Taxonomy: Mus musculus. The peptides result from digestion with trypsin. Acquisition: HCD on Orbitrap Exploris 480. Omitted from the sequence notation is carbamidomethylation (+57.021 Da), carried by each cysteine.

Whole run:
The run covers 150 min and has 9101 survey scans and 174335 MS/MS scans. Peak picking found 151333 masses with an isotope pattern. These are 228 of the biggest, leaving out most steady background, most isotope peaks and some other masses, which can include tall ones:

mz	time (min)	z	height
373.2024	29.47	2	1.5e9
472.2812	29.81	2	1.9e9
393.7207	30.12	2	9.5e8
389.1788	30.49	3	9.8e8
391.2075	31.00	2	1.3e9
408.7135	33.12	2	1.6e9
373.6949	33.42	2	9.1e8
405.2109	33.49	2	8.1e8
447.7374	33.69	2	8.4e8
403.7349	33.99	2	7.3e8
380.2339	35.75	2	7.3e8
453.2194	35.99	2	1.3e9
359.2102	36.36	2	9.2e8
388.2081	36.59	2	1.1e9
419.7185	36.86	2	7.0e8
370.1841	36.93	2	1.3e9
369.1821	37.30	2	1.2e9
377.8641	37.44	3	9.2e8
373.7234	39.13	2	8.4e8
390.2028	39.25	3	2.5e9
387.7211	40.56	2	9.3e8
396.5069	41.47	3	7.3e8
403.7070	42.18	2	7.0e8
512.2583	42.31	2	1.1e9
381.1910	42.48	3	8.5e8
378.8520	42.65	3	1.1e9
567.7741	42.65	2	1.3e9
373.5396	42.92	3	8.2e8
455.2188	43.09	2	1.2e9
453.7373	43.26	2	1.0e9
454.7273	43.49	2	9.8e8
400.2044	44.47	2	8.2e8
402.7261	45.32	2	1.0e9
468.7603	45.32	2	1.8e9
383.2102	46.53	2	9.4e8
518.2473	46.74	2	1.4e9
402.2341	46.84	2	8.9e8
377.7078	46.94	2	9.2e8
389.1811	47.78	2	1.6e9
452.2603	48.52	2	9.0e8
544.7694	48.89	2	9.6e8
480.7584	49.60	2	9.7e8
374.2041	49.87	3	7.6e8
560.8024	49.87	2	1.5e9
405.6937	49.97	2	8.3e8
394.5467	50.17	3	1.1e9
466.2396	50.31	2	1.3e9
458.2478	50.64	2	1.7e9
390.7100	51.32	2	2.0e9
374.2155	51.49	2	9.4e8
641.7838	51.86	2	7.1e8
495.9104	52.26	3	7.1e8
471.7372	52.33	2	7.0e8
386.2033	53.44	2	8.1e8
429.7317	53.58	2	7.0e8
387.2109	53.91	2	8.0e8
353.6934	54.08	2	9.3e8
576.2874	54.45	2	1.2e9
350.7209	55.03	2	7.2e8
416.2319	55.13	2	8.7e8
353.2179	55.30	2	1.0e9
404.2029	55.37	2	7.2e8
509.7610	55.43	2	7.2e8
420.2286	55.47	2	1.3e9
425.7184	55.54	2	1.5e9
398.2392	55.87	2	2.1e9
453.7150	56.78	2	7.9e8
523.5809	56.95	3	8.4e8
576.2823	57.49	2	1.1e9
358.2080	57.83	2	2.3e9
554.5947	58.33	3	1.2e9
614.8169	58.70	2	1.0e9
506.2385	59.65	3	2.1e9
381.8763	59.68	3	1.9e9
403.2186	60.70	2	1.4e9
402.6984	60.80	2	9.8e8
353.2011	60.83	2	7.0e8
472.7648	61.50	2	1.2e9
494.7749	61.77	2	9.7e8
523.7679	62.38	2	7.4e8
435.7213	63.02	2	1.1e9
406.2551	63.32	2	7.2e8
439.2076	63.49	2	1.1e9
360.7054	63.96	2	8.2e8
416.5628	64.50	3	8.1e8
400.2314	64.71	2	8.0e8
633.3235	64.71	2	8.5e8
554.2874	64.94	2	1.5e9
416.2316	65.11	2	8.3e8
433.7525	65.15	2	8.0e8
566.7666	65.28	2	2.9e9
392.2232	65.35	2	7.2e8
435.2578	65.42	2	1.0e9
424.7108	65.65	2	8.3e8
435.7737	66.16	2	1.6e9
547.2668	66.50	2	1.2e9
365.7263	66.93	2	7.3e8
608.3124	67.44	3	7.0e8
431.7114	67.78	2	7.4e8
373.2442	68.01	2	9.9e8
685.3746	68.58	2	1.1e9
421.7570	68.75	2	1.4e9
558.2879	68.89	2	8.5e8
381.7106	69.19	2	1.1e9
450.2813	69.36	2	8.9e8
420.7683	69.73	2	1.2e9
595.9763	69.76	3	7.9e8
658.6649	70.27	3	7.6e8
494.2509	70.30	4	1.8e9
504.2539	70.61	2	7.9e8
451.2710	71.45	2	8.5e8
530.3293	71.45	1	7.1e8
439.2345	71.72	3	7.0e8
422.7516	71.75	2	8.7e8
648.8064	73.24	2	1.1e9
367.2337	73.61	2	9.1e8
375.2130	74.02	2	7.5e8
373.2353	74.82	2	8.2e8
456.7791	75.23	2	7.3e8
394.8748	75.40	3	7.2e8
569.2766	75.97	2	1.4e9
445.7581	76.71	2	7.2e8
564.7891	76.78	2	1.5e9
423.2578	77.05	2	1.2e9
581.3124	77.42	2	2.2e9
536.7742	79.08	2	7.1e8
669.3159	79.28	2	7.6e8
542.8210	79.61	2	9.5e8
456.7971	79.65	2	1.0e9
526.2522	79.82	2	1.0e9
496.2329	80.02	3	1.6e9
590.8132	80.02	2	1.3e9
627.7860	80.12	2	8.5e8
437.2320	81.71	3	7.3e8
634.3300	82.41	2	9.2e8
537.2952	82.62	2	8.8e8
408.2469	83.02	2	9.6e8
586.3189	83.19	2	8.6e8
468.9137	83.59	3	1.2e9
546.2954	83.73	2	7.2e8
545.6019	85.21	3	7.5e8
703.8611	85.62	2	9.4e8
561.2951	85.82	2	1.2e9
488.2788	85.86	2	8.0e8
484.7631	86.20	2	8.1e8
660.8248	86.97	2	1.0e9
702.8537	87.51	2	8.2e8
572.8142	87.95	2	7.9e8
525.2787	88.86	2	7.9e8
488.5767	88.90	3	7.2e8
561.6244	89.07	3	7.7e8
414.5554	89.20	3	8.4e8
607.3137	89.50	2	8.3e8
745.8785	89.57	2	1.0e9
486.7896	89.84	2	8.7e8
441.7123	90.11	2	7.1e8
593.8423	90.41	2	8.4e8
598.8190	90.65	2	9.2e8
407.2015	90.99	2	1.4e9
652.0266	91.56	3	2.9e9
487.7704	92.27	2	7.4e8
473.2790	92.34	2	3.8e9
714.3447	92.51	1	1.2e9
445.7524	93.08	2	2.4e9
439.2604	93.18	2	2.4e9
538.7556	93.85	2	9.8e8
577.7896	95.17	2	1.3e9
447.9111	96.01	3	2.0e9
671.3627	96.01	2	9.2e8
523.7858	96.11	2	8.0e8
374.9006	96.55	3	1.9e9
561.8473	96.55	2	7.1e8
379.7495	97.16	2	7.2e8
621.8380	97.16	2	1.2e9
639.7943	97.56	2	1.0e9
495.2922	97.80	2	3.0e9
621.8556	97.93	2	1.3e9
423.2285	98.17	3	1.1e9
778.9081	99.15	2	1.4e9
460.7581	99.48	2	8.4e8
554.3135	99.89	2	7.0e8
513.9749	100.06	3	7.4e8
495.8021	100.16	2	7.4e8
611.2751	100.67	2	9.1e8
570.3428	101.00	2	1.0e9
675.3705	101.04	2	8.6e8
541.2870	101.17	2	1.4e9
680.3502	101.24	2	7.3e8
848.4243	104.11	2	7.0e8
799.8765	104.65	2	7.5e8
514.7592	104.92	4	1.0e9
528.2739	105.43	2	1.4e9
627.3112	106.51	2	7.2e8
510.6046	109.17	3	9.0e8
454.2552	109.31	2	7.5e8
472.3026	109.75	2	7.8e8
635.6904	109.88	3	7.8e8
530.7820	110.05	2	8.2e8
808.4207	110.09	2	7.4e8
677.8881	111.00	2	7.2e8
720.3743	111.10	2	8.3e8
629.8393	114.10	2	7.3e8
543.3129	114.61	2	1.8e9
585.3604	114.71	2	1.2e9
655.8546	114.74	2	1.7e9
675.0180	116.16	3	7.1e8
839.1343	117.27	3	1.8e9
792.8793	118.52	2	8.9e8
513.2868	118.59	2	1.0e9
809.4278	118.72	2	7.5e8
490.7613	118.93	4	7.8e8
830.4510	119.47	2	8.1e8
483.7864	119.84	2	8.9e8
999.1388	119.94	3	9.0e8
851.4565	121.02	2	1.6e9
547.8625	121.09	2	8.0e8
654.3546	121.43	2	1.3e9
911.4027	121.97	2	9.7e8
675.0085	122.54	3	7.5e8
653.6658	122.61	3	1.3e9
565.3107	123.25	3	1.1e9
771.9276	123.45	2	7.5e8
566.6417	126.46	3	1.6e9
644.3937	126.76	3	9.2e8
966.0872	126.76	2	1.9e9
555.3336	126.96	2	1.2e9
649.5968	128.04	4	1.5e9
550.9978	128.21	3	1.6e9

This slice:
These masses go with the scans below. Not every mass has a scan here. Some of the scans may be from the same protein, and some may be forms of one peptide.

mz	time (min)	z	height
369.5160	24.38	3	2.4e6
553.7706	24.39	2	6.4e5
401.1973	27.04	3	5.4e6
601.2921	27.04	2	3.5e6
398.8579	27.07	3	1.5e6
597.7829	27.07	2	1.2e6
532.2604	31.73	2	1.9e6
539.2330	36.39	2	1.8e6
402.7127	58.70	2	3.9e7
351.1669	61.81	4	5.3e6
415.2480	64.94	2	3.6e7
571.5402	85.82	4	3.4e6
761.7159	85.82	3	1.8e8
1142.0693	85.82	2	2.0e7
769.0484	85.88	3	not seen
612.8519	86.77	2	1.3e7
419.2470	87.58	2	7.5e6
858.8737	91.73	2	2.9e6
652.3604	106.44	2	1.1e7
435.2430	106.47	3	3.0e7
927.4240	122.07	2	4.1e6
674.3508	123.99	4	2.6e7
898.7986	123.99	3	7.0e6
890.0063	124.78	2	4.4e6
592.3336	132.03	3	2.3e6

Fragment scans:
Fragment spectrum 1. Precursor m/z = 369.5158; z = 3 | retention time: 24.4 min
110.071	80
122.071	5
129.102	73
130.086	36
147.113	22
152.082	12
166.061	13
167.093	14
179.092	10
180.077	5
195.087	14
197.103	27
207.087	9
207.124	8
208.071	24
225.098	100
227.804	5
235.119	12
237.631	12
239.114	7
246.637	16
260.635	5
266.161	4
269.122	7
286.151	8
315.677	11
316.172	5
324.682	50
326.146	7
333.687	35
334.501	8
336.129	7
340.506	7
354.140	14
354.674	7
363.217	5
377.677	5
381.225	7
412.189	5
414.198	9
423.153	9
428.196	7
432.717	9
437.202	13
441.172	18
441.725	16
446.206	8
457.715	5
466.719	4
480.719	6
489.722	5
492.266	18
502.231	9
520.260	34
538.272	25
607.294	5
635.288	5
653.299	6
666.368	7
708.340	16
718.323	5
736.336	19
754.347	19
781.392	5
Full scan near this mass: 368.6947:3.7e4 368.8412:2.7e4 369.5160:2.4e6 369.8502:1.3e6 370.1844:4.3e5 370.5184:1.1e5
Match: SHTDERPHK
Probability: 0.99
Explained peaks: H immonium (110.071) | y1-H2O (129.102) | y1-NH3 (130.086) | y1 (147.113) | a2 (197.103) | b2-H2O (207.087) | int. PH-CO (207.124) | b2 (225.098) | int. PH (235.119) | int. HT (239.114) | y2-H2O (266.161) | int. ER (286.151) | y5-H2O 2+ (324.682) | b3 (326.146) | y5 2+ (333.687) | int. HTD-H2O (336.129) | y8 3+ (340.506) | int. HTD (354.140) | y3-H2O (363.217) | y3 (381.225) | b7 2+ (412.189) | y7-H2O 2+ (432.717) | b4 (441.172) | y7 2+ (441.725) | b8 2+ (480.719) | int. ERPH (520.260) | y5 (666.368) | y6 (781.392)

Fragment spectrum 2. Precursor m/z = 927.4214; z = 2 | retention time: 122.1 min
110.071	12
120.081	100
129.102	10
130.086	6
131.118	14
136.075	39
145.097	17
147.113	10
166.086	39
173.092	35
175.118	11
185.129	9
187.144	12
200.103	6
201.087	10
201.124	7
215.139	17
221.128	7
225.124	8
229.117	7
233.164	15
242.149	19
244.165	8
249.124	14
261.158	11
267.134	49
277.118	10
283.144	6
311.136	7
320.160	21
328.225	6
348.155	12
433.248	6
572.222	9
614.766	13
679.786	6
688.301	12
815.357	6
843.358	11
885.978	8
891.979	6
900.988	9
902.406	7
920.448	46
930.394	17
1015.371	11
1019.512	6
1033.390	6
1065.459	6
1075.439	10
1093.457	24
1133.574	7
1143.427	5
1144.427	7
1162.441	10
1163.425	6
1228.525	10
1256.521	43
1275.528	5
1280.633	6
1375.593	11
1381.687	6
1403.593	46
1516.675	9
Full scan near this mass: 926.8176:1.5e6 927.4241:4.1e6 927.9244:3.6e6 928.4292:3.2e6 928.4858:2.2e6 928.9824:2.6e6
Match: LQEGYDHSYYFIATF
Probability: 0.99
Explained peaks: H immonium (110.071) | F immonium (120.081) | Y immonium (136.075) | int. AT-CO (145.097) | y1 (166.086) | int. AT (173.092) | int. IA (185.129) | b2-NH3 (225.124) | int. FI-CO (233.164) | b2 (242.149) | y2-H2O (249.124) | int. FI (261.158) | y2 (267.134) | int. YF-CO (283.144) | int. YF (311.136) | y3-H2O (320.160) | y4-H2O (433.248) | b7 (843.358) | a8 (902.406) | b8 (930.394) | a9 (1065.459) | b9-H2O (1075.439) | b9 (1093.457) | a10 (1228.525) | b10 (1256.521) | a11 (1375.593) | b11 (1403.593) | b12 (1516.675)

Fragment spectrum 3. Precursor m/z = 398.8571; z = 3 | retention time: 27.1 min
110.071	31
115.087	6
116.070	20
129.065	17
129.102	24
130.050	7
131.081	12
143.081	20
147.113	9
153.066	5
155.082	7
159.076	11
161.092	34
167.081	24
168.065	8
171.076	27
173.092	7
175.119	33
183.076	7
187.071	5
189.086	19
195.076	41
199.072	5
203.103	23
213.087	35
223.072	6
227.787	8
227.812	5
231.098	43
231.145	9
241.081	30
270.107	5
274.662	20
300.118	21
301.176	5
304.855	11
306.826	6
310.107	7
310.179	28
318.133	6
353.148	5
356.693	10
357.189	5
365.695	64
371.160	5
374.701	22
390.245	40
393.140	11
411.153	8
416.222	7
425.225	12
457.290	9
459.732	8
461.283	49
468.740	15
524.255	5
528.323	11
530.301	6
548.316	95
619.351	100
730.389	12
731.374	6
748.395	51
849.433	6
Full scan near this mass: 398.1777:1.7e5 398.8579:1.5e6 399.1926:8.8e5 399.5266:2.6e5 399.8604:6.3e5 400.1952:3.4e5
Match: EESTEASASKR
Probability: 0.99
Explained peaks: int. AS-CO (131.081) | int. AS (159.076) | int. ST-CO (161.092) | int. ST-H2O (171.076) | y1 (175.119) | int. ST (189.086) | a2 (231.098) | y4 2+ (231.145) | b2-H2O (241.081) | y5 2+ (274.662) | y6-H2O 2+ (301.176) | y6 2+ (310.179) | a3 (318.133) | y7-H2O 2+ (365.695) | y7 2+ (374.701) | y3 (390.245) | y8-H2O 2+ (416.222) | y8 2+ (425.225) | y9-H2O 2+ (459.732) | y4 (461.283) | y9 2+ (468.740) | y10-H2O 2+ (524.255) | y5-H2O (530.301) | y5 (548.316) | y6 (619.351) | y7-H2O (730.389) | y7-NH3 (731.374) | y7 (748.395) | y8 (849.433)

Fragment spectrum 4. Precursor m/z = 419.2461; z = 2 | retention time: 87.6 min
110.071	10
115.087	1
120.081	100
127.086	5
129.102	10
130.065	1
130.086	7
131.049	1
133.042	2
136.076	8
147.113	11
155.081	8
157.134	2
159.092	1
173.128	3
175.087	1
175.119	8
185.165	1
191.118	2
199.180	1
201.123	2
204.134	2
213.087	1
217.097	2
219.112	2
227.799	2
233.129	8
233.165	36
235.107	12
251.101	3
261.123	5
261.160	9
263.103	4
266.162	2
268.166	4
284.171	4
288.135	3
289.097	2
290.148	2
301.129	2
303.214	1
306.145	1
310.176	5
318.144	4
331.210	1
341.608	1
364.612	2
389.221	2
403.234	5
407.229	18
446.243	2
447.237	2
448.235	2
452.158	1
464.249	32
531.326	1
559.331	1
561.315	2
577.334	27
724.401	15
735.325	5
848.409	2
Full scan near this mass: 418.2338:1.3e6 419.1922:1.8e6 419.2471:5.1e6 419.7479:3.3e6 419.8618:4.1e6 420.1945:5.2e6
Match: LFLGPYK
Probability: 0.95
Explained peaks: F immonium (120.081) | int. GP-CO (127.086) | y1-H2O (129.102) | y1-NH3 (130.086) | Y immonium (136.076) | y1 (147.113) | int. GP (155.081) | int. PY-CO (233.129) | a2 (233.165) | int. PY (261.123) | b2 (261.160) | int. LGP (268.166) | y2 (310.176) | int. GPY (318.144) | y3 (407.229) | y4-H2O (446.243) | y4 (464.249) | y5 (577.334) | y6 (724.401)

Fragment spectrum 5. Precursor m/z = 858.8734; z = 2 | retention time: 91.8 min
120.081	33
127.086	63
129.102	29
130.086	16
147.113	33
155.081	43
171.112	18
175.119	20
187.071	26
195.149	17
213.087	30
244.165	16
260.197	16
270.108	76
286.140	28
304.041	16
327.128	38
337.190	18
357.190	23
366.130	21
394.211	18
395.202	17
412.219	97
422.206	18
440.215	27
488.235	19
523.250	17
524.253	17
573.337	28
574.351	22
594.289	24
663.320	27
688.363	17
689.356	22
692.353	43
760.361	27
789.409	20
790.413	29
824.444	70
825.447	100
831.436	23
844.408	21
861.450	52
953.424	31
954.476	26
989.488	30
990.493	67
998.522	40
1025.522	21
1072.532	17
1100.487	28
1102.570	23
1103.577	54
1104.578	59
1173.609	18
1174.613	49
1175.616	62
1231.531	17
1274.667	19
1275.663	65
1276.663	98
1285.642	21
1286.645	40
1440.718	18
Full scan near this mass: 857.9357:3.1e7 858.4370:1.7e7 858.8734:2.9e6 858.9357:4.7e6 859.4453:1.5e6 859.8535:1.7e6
Match: GEVAEMFSYEESNPK
Probability: 0.90
Explained peaks: F immonium (120.081) | y1-H2O (129.102) | y1-NH3 (130.086) | y1 (147.113) | b2 (187.071) | y2 (244.165) | b3 (286.140) | y8 (953.424) | y9 (1100.487) | y10 (1231.531)
Apparently also in the isolation window: GPDGLTALEATDNQAIK (2+, m/z 857.43): b2 (155.081) | y2 (260.197) | b3 (270.108) | b4 (327.128) | b5 (440.215) | y5 (573.337) | y6 (688.363) | y7 (789.409) | y9 (989.488) | y10 (1102.570) | y11 (1173.609)

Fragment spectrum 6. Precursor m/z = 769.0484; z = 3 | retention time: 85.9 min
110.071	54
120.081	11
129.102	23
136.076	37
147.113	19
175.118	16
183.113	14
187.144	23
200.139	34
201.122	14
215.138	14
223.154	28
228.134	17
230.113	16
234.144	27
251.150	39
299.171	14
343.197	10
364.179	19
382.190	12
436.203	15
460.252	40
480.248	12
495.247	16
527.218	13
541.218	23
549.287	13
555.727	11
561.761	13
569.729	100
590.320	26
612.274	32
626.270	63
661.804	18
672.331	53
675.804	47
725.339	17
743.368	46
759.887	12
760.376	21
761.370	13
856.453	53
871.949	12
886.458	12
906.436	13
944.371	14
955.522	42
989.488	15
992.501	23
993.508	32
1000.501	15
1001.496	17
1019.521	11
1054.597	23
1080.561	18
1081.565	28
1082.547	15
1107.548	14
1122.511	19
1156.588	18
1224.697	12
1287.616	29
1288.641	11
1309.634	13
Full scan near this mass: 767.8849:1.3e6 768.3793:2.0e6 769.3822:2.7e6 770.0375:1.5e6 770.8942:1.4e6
Match: SGYQQAASEHGLVVIAPDTSPR with a sodium ion in place of a proton (+21.982 Da) (unlocalised)
Probability: 0.40
Explained peaks: H immonium (110.071) | Y immonium (136.076) | y1 (175.118) | int. AAS (230.113) | y4 (460.252) | b10 2+ (541.218) | b11 2+ (569.729) | b12 2+ (626.270) | y6 (672.331) | b13 2+ (675.804) | b14 2+ (725.339) | y7 (743.368) | y8 (856.453) | b9 (944.371) | y9 (955.522) | y10 (1054.597) | y12 (1224.697)

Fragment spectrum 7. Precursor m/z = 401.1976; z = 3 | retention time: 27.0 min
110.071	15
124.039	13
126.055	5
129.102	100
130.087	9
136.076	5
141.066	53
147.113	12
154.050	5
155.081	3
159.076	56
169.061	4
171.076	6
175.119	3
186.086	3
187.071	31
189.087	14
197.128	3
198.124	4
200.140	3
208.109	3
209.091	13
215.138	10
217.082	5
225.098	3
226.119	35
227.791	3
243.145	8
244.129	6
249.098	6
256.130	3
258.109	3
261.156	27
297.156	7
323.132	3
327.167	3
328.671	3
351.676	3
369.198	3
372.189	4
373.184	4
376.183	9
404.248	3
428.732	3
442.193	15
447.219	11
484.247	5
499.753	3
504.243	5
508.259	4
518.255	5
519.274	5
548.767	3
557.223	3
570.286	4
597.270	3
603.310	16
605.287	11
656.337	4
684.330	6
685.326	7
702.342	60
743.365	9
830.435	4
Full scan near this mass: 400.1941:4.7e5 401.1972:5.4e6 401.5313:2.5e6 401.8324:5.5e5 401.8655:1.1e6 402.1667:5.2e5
Match: GEANKPSAADNK
Probability: 0.99
Explained peaks: y1-H2O (129.102) | y1-NH3 (130.087) | y1 (147.113) | a2 (159.076) | b2-H2O (169.061) | b2 (187.071) | y2-H2O (243.145) | y2-NH3 (244.129) | int. PSA (256.130) | b3 (258.109) | y2 (261.156) | int. PSAA (327.167) | y7 2+ (351.676) | y3 (376.183) | int. PSAAD (442.193) | y4 (447.219) | y10-NH3 2+ (499.753) | y10 2+ (508.259) | y5 (518.255) | y6 (605.287) | a7 (656.337) | b7 (684.330) | y7 (702.342) | y8 (830.435)

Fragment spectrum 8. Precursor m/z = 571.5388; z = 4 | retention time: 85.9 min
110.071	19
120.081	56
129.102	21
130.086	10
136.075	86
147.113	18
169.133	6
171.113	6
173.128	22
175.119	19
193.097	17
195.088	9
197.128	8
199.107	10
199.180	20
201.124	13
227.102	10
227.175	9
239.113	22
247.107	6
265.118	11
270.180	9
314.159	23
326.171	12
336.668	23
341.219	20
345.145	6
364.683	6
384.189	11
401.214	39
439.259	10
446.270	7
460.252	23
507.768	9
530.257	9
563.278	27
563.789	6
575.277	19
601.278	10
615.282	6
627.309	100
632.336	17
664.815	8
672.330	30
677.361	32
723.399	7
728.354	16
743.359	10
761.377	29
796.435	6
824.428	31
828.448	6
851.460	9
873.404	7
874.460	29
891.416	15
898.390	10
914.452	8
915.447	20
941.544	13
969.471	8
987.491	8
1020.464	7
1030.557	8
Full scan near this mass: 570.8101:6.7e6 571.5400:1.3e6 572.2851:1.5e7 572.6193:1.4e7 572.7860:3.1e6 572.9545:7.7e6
Match: SGYQQAASEHGLVVIAPDTSPR
Probability: 0.90
Explained peaks: H immonium (110.071) | Y immonium (136.075) | y1 (175.119) | y6 2+ (336.668) | y4 (460.252) | y5 (575.277) | b12 2+ (615.282) | b13 2+ (664.815) | y6 (672.330) | y7 (743.359)
Apparently also in the isolation window: LGVLEADSAIR (2+, m/z 572.32): b2 (171.113) | b3 (270.180) | y4 (446.270) | y6 (632.336) | y7 (761.377) | y8 (874.460) | y10 (1030.557)

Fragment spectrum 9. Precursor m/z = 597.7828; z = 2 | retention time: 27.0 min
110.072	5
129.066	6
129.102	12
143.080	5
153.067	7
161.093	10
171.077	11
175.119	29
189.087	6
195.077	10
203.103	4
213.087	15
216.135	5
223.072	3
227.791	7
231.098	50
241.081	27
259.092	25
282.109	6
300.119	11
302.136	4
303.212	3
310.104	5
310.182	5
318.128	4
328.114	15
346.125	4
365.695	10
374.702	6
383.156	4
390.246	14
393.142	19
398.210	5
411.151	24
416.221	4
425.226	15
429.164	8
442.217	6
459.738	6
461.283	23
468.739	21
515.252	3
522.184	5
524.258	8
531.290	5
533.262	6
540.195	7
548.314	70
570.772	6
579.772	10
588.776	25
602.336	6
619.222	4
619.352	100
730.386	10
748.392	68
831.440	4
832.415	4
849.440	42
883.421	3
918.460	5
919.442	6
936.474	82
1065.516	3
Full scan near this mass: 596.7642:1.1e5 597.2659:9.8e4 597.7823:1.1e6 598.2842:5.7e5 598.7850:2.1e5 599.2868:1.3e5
Same neutral mass as scan 3, in a different charge state and at about the same time. The peaks in common include scan 3's y5, y6, y6 2+, y7, y7 2+, y8, y8 2+ and y9 2+.
Match: EESTEASASKR
Probability: 0.99
Explained peaks: int. ST-CO (161.093) | int. ST-H2O (171.077) | y1 (175.119) | int. ST (189.087) | int. SK (216.135) | a2 (231.098) | b2-H2O (241.081) | b2 (259.092) | int. TEA (302.136) | y2 (303.212) | y6 2+ (310.182) | a3 (318.128) | b3-H2O (328.114) | b3 (346.125) | y7-H2O 2+ (365.695) | y7 2+ (374.702) | y3 (390.246) | y8-H2O 2+ (416.221) | y8 2+ (425.226) | b4-H2O (429.164) | y9-H2O 2+ (459.738) | y4 (461.283) | y9 2+ (468.739) | y10-H2O 2+ (524.258) | y5-NH3 (531.290) | y10 2+ (533.262) | y5 (548.314) | parent-H2O 2+ (588.776) | y6 (619.352) | y7-H2O (730.386) | y7 (748.392) | y8-H2O (831.440) | y8-NH3 (832.415) | y8 (849.440) | y9-H2O (918.460) | y9-NH3 (919.442) | y9 (936.474) | y10 (1065.516)

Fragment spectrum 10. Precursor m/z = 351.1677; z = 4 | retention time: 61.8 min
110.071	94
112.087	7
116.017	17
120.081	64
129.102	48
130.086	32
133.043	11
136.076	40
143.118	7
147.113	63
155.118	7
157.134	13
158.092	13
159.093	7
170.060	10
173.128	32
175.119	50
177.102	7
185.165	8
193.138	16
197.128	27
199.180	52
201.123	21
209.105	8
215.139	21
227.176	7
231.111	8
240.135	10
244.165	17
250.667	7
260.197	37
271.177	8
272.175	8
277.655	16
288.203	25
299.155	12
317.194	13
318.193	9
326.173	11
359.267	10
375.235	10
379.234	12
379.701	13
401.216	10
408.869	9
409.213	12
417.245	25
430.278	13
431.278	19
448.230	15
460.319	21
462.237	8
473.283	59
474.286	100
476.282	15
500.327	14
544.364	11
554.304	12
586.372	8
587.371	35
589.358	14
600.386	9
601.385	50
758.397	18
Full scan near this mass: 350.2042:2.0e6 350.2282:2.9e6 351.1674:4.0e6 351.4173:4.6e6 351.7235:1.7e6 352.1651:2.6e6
Match: CQFAHGFHELR
Probability: 0.99
Explained peaks: H immonium (110.071) | R-NH3 immonium (112.087) | F immonium (120.081) | a1 (133.043) | y1-NH3 (158.092) | y1 (175.119) | y2-NH3 (271.177) | y4 2+ (277.655) | y2 (288.203) | y7 3+ (299.155) | y6 2+ (379.701) | y3 (417.245) | y7 2+ (448.230) | y4 (554.304) | y6 (758.397)

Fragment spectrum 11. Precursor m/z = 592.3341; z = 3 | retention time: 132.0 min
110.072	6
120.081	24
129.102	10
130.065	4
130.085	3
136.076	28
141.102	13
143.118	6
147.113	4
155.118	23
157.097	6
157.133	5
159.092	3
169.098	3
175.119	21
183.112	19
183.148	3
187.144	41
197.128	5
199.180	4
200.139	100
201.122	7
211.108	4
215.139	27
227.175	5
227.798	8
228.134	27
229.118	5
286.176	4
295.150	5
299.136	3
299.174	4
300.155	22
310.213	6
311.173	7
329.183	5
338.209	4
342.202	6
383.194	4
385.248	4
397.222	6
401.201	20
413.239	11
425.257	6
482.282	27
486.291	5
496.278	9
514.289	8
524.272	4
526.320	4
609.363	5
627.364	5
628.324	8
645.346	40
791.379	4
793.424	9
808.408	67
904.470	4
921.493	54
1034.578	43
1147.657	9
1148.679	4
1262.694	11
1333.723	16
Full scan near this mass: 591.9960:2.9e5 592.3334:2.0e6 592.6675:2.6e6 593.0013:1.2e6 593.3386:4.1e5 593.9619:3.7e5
Match: NITLADILLYYGLHR
Probability: 0.99
Explained peaks: H immonium (110.072) | Y immonium (136.076) | y1 (175.119) | int. IT-CO (187.144) | int. IT-H2O (197.128) | int. IL-CO (199.180) | a2 (200.139) | int. DI-CO (201.122) | b2-NH3 (211.108) | int. IT (215.139) | int. IL (227.175) | b2 (228.134) | int. DI (229.118) | int. TLA (286.176) | y2-NH3 (295.150) | int. LAD (300.155) | b3-H2O (311.173) | b3 (329.183) | int. DIL (342.202) | int. TLAD (401.201) | int. LADI (413.239) | y3 (425.257) | y4 (482.282) | b5-NH3 (496.278) | b6 (628.324) | y5 (645.346) | y6-NH3 (791.379) | y6 (808.408) | y7-NH3 (904.470) | y7 (921.493) | y8 (1034.578) | y9 (1147.657) | y10 (1262.694) | y11 (1333.723)

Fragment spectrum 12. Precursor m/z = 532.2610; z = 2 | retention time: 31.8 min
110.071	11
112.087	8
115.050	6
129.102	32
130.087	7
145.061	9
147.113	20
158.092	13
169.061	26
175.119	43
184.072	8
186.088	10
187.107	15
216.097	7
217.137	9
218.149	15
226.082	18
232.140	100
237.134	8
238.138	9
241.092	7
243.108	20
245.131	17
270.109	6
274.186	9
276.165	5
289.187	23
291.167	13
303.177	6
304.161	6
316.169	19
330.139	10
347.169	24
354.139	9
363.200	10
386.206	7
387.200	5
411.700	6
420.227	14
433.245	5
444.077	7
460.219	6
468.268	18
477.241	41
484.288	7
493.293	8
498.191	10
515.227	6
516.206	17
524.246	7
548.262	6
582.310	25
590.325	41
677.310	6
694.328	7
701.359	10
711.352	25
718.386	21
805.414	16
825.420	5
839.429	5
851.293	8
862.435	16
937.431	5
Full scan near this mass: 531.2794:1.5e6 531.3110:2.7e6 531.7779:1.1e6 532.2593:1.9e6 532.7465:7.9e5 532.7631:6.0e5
Match: GGSGSQINSTR
Probability: 0.99
Explained peaks: R-NH3 immonium (112.087) | b2 (115.050) | y1-NH3 (158.092) | y1 (175.119) | b3-H2O (184.072) | b4-H2O (241.092) | y2 (276.165) | y3 (363.200) | int. GSQI (386.206) | y4-NH3 (460.219) | y4 (477.241) | y5 (590.325) | y6-NH3 (701.359) | y6 (718.386) | y7 (805.414) | y8 (862.435)

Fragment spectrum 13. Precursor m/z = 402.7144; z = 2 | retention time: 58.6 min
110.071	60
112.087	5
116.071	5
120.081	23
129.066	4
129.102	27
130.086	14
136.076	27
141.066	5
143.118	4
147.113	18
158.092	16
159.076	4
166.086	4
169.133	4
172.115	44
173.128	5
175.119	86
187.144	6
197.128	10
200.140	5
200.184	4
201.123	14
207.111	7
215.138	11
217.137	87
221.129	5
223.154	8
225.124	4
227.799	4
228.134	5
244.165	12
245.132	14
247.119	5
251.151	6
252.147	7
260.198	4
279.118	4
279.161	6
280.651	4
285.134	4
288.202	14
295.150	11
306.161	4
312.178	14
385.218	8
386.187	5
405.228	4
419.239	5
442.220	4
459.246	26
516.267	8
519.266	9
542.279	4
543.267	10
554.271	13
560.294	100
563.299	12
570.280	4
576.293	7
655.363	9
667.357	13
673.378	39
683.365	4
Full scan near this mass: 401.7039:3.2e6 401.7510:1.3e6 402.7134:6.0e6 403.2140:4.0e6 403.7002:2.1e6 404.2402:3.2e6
Match: HLAHNGR
Probability: 0.85
Explained peaks: H immonium (110.071) | R-NH3 immonium (112.087) | y1-NH3 (158.092) | y1 (175.119) | a2 (223.154) | b2 (251.151) | b4 (459.246) | y5 (554.271) | y6 (667.357)

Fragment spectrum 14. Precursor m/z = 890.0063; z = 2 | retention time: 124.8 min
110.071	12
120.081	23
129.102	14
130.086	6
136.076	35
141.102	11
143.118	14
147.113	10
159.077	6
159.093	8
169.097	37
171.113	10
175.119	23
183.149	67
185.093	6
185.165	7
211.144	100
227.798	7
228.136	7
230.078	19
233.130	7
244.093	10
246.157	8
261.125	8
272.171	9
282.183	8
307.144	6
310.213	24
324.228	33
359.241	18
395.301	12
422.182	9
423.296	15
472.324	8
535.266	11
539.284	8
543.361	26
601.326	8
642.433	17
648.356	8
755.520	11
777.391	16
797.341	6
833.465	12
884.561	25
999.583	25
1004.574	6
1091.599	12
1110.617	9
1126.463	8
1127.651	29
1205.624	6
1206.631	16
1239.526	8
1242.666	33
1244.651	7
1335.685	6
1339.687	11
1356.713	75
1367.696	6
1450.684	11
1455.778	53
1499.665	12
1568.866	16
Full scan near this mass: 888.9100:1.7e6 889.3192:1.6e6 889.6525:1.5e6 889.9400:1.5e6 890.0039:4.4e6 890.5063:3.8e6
Match: LPIVNDQDELVAIIAR
Probability: 0.99
Explained peaks: int. VA-CO (143.118) | int. VA (171.113) | y1 (175.119) | a2 (183.149) | b2 (211.144) | int. ND (230.078) | int. DQ (244.093) | y2 (246.157) | int. PIV (310.213) | b3 (324.228) | y3 (359.241) | a4 (395.301) | b4 (423.296) | y4 (472.324) | int. PIVND (539.284) | y5 (543.361) | y6 (642.433) | y7 (755.520) | y15 2+ (833.465) | y8 (884.561) | y9 (999.583) | y10-NH3 (1110.617) | y10 (1127.651) | y11 (1242.666) | y12-NH3 (1339.687) | y12 (1356.713) | y13 (1455.778) | y14 (1568.866)

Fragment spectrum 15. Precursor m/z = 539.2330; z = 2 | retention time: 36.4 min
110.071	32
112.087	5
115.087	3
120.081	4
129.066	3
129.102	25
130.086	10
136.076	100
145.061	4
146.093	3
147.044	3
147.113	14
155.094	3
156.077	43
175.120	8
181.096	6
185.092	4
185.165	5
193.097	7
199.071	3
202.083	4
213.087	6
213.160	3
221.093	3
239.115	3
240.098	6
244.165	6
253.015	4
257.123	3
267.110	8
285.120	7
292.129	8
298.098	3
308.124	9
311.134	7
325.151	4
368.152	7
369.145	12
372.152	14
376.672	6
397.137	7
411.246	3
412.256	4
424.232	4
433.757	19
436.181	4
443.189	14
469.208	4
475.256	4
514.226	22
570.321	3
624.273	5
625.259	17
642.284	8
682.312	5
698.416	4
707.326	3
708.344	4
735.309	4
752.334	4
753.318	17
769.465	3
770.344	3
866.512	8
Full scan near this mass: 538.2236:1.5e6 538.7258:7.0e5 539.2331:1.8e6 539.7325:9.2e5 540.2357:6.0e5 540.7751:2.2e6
Match: SGYQQAASEH
Probability: 0.99
Explained peaks: H immonium (110.071) | Y immonium (136.076) | b2 (145.061) | y1 (156.077) | int. GY-CO (193.097) | int. GY (221.093) | int. QQ (257.123) | y2-H2O (267.110) | y2 (285.120) | int. YQ (292.129) | b3 (308.124) | y3 (372.152) | y7-H2O 2+ (376.672) | b4 (436.181) | y4 (443.189) | y5 (514.226) | y6-H2O (624.273) | y6-NH3 (625.259) | y6 (642.284) | y7-H2O (752.334) | y7-NH3 (753.318) | y7 (770.344)

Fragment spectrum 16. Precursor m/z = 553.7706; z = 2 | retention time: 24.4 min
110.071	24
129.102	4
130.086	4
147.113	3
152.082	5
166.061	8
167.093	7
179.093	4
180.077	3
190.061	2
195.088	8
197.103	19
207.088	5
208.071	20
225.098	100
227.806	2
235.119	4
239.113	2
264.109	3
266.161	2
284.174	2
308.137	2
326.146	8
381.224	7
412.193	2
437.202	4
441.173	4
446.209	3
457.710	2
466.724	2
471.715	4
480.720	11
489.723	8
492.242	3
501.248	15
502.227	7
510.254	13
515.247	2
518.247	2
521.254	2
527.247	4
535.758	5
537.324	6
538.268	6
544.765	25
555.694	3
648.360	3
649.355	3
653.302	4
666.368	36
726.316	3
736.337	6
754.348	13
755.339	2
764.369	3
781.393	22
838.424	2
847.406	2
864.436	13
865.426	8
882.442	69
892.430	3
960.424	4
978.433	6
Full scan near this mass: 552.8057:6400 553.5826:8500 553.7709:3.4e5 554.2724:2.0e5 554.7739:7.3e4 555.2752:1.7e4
The same neutral mass as scan 1, in a different charge state and at about the same time. The peaks in common include scan 1's b2, b3, b4, b8 2+, y1, y3, y5 and y6.
Match: SHTDERPHK
Probability: 0.99
Explained peaks: H immonium (110.071) | y1-H2O (129.102) | y1-NH3 (130.086) | y1 (147.113) | a2 (197.103) | b2-H2O (207.088) | b2 (225.098) | int. PH (235.119) | int. HT (239.113) | y2-H2O (266.161) | y2 (284.174) | b3-H2O (308.137) | b3 (326.146) | y3 (381.224) | b4 (441.173) | b8-H2O 2+ (471.715) | b8 2+ (480.720) | y8-H2O 2+ (501.248) | int. TDER (502.227) | y8 2+ (510.254) | y4 (537.324) | parent-H2O 2+ (544.765) | y5-H2O (648.360) | y5 (666.368) | b6 (726.316) | y6-NH3 (764.369) | y6 (781.393) | y7-H2O (864.436) | y7 (882.442) | b8 (960.424)

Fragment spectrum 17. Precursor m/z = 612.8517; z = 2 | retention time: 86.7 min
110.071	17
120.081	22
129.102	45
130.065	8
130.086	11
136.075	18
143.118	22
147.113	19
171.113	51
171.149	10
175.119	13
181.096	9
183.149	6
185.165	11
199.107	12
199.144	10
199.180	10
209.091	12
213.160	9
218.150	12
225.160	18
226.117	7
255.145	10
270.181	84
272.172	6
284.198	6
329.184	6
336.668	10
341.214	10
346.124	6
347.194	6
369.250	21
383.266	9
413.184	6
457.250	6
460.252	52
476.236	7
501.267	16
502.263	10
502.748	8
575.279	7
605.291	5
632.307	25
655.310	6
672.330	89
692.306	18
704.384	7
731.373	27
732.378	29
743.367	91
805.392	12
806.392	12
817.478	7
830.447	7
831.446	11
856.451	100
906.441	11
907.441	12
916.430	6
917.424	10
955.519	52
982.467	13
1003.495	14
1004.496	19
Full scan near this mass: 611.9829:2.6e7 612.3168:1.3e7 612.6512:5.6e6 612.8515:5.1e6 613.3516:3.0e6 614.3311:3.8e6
Compared with scan 8, this peptide measures about 1058.44 Da lighter. The peaks in common include that scan's y1, y4, y5, y6, y6 2+ and y7.
Match: GLVVIAPDTSPR
Probability: 0.99
Explained peaks: a2 (143.118) | b2 (171.113) | int. VV-CO (171.149) | y1 (175.119) | int. LV-CO (185.165) | int. VV (199.144) | int. LV (213.160) | y2-NH3 (255.145) | b3 (270.181) | y2 (272.172) | int. VIA (284.198) | y6 2+ (336.668) | b4 (369.250) | int. VVIA (383.266) | y4 (460.252) | y5 (575.279) | y6-NH3 (655.310) | y6 (672.330) | y7 (743.367) | y8 (856.451) | y9 (955.519)

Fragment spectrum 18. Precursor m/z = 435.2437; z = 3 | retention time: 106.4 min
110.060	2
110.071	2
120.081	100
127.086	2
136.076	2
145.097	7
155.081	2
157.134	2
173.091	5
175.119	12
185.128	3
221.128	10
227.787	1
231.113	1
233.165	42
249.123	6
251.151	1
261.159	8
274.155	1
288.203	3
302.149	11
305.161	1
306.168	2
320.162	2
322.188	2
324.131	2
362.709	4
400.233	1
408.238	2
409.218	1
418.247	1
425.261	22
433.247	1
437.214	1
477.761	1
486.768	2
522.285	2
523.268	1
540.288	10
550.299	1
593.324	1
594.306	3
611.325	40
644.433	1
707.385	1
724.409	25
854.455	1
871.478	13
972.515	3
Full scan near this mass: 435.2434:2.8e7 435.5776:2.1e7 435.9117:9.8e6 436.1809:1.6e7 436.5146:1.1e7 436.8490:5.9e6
Match: FIATFIADHIR
Probability: 0.99
Explained peaks: H immonium (110.071) | F immonium (120.081) | int. AT-CO (145.097) | int. AT-H2O (155.081) | int. IA-CO (157.134) | int. AT (173.091) | y1 (175.119) | int. IA (185.128) | int. TF-CO (221.128) | int. TF-H2O (231.113) | a2 (233.165) | int. TF (249.123) | int. HI (251.151) | b2 (261.159) | y2 (288.203) | int. ATF-H2O (302.149) | y5 2+ (306.168) | int. ATF (320.162) | int. ADH (324.131) | y6 2+ (362.709) | y3-NH3 (408.238) | y3 (425.261) | b4 (433.247) | int. IADH (437.214) | y8-H2O 2+ (477.761) | y8 2+ (486.768) | y9 2+ (522.285) | y4 (540.288) | y5 (611.325) | y6-NH3 (707.385) | y6 (724.409) | y7-NH3 (854.455) | y7 (871.478)

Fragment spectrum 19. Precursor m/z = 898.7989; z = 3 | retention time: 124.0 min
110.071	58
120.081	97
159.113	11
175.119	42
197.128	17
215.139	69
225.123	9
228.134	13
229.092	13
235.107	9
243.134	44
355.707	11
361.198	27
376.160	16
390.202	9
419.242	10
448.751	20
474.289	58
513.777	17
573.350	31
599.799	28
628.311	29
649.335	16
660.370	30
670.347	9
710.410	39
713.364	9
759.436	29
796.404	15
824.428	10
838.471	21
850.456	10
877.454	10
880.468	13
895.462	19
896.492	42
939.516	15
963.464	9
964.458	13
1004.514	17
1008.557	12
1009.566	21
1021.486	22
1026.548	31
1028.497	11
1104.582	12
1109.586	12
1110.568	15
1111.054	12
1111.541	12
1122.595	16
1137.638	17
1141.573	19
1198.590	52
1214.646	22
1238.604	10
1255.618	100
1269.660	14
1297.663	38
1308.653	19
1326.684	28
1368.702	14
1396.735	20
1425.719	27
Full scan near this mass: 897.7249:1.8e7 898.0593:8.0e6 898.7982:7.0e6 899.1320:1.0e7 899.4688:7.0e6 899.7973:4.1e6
Match: ELFSPLHALNFGIGGDSTQHVLWR
Probability: 0.99
Explained peaks: H immonium (110.071) | F immonium (120.081) | y1 (175.119) | a2 (215.139) | b2-H2O (225.123) | int. LN (228.134) | int. FS (235.107) | b2 (243.134) | y5 2+ (355.707) | y2 (361.198) | b3 (390.202) | int. PLHA (419.242) | y8 2+ (513.777) | y4 (573.350) | y10 2+ (599.799) | y11 2+ (628.311) | y5 (710.410) | y13 2+ (713.364) | b7 (824.428) | y6 (838.471) | b8-H2O (877.454) | b8 (895.462) | y7 (939.516) | y18 2+ (1004.514) | b9 (1008.557) | y8 (1026.548) | b10-H2O (1104.582) | y20 2+ (1109.586) | b21 2+ (1111.054) | b10 (1122.595) | y9 (1141.573) | y10 (1198.590) | y11 (1255.618) | b11 (1269.660) | b12 (1326.684) | y12 (1368.702) | y13 (1425.719)

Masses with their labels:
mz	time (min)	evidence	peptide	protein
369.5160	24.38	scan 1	SHTDERPHK	Ctcf
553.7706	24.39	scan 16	SHTDERPHK	Ctcf
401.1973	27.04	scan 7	GEANKPSAADNK	Map6
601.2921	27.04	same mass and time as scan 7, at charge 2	GEANKPSAADNK	Map6
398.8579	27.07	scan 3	EESTEASASKR	H13
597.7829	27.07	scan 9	EESTEASASKR	H13
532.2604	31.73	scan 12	GGSGSQINSTR	Zfp36l2
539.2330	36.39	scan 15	SGYQQAASEH	Esd
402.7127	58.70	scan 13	HLAHNGR	Muc5b
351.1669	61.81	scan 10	CQFAHGFHELR	Zfp36l2
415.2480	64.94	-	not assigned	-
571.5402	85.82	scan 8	SGYQQAASEHGLVVIAPDTSPR	Esd
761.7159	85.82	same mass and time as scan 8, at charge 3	SGYQQAASEHGLVVIAPDTSPR	Esd
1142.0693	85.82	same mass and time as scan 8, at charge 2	SGYQQAASEHGLVVIAPDTSPR	Esd
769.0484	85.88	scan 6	SGYQQAASEHGLVVIAPDTSPR, carrying a sodium ion in place of a proton (+21.982 Da) at an undetermined site (only a guess)	Esd, if the peptide is right
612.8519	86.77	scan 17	GLVVIAPDTSPR	Esd
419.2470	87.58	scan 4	LFLGPYK	Oga
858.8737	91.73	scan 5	GEVAEMFSYEESNPK	H13
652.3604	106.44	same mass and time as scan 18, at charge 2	FIATFIADHIR	Esd
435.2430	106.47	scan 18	FIATFIADHIR	Esd
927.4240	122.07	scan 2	LQEGYDHSYYFIATF	Esd
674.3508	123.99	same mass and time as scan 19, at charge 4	ELFSPLHALNFGIGGDSTQHVLWR	Pafah1b3
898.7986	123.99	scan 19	ELFSPLHALNFGIGGDSTQHVLWR	Pafah1b3
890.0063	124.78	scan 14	LPIVNDQDELVAIIAR	Impdh1
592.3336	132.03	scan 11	NITLADILLYYGLHR	Eef1e1

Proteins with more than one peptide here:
- Scans 2, 8, 15, 17 and 18: 5 peptides of S-formylglutathione hydrolase (Esd, Q9R0P3). These scans cover residues 65-86 and 254-274 of its 282 residues. Scan 6 may belong here too.
- Scans 3, 5 and 9: 2 peptides of H13 protein (H13, Q861Q5). These scans cover residues 163-177 and 187-197 of its 203 residues.
- Scans 10 and 12: 2 peptides of mRNA decay activator protein ZFP36L2 (Zfp36l2, P23949). These scans cover residues 145-155 and 176-186 of its 484 residues.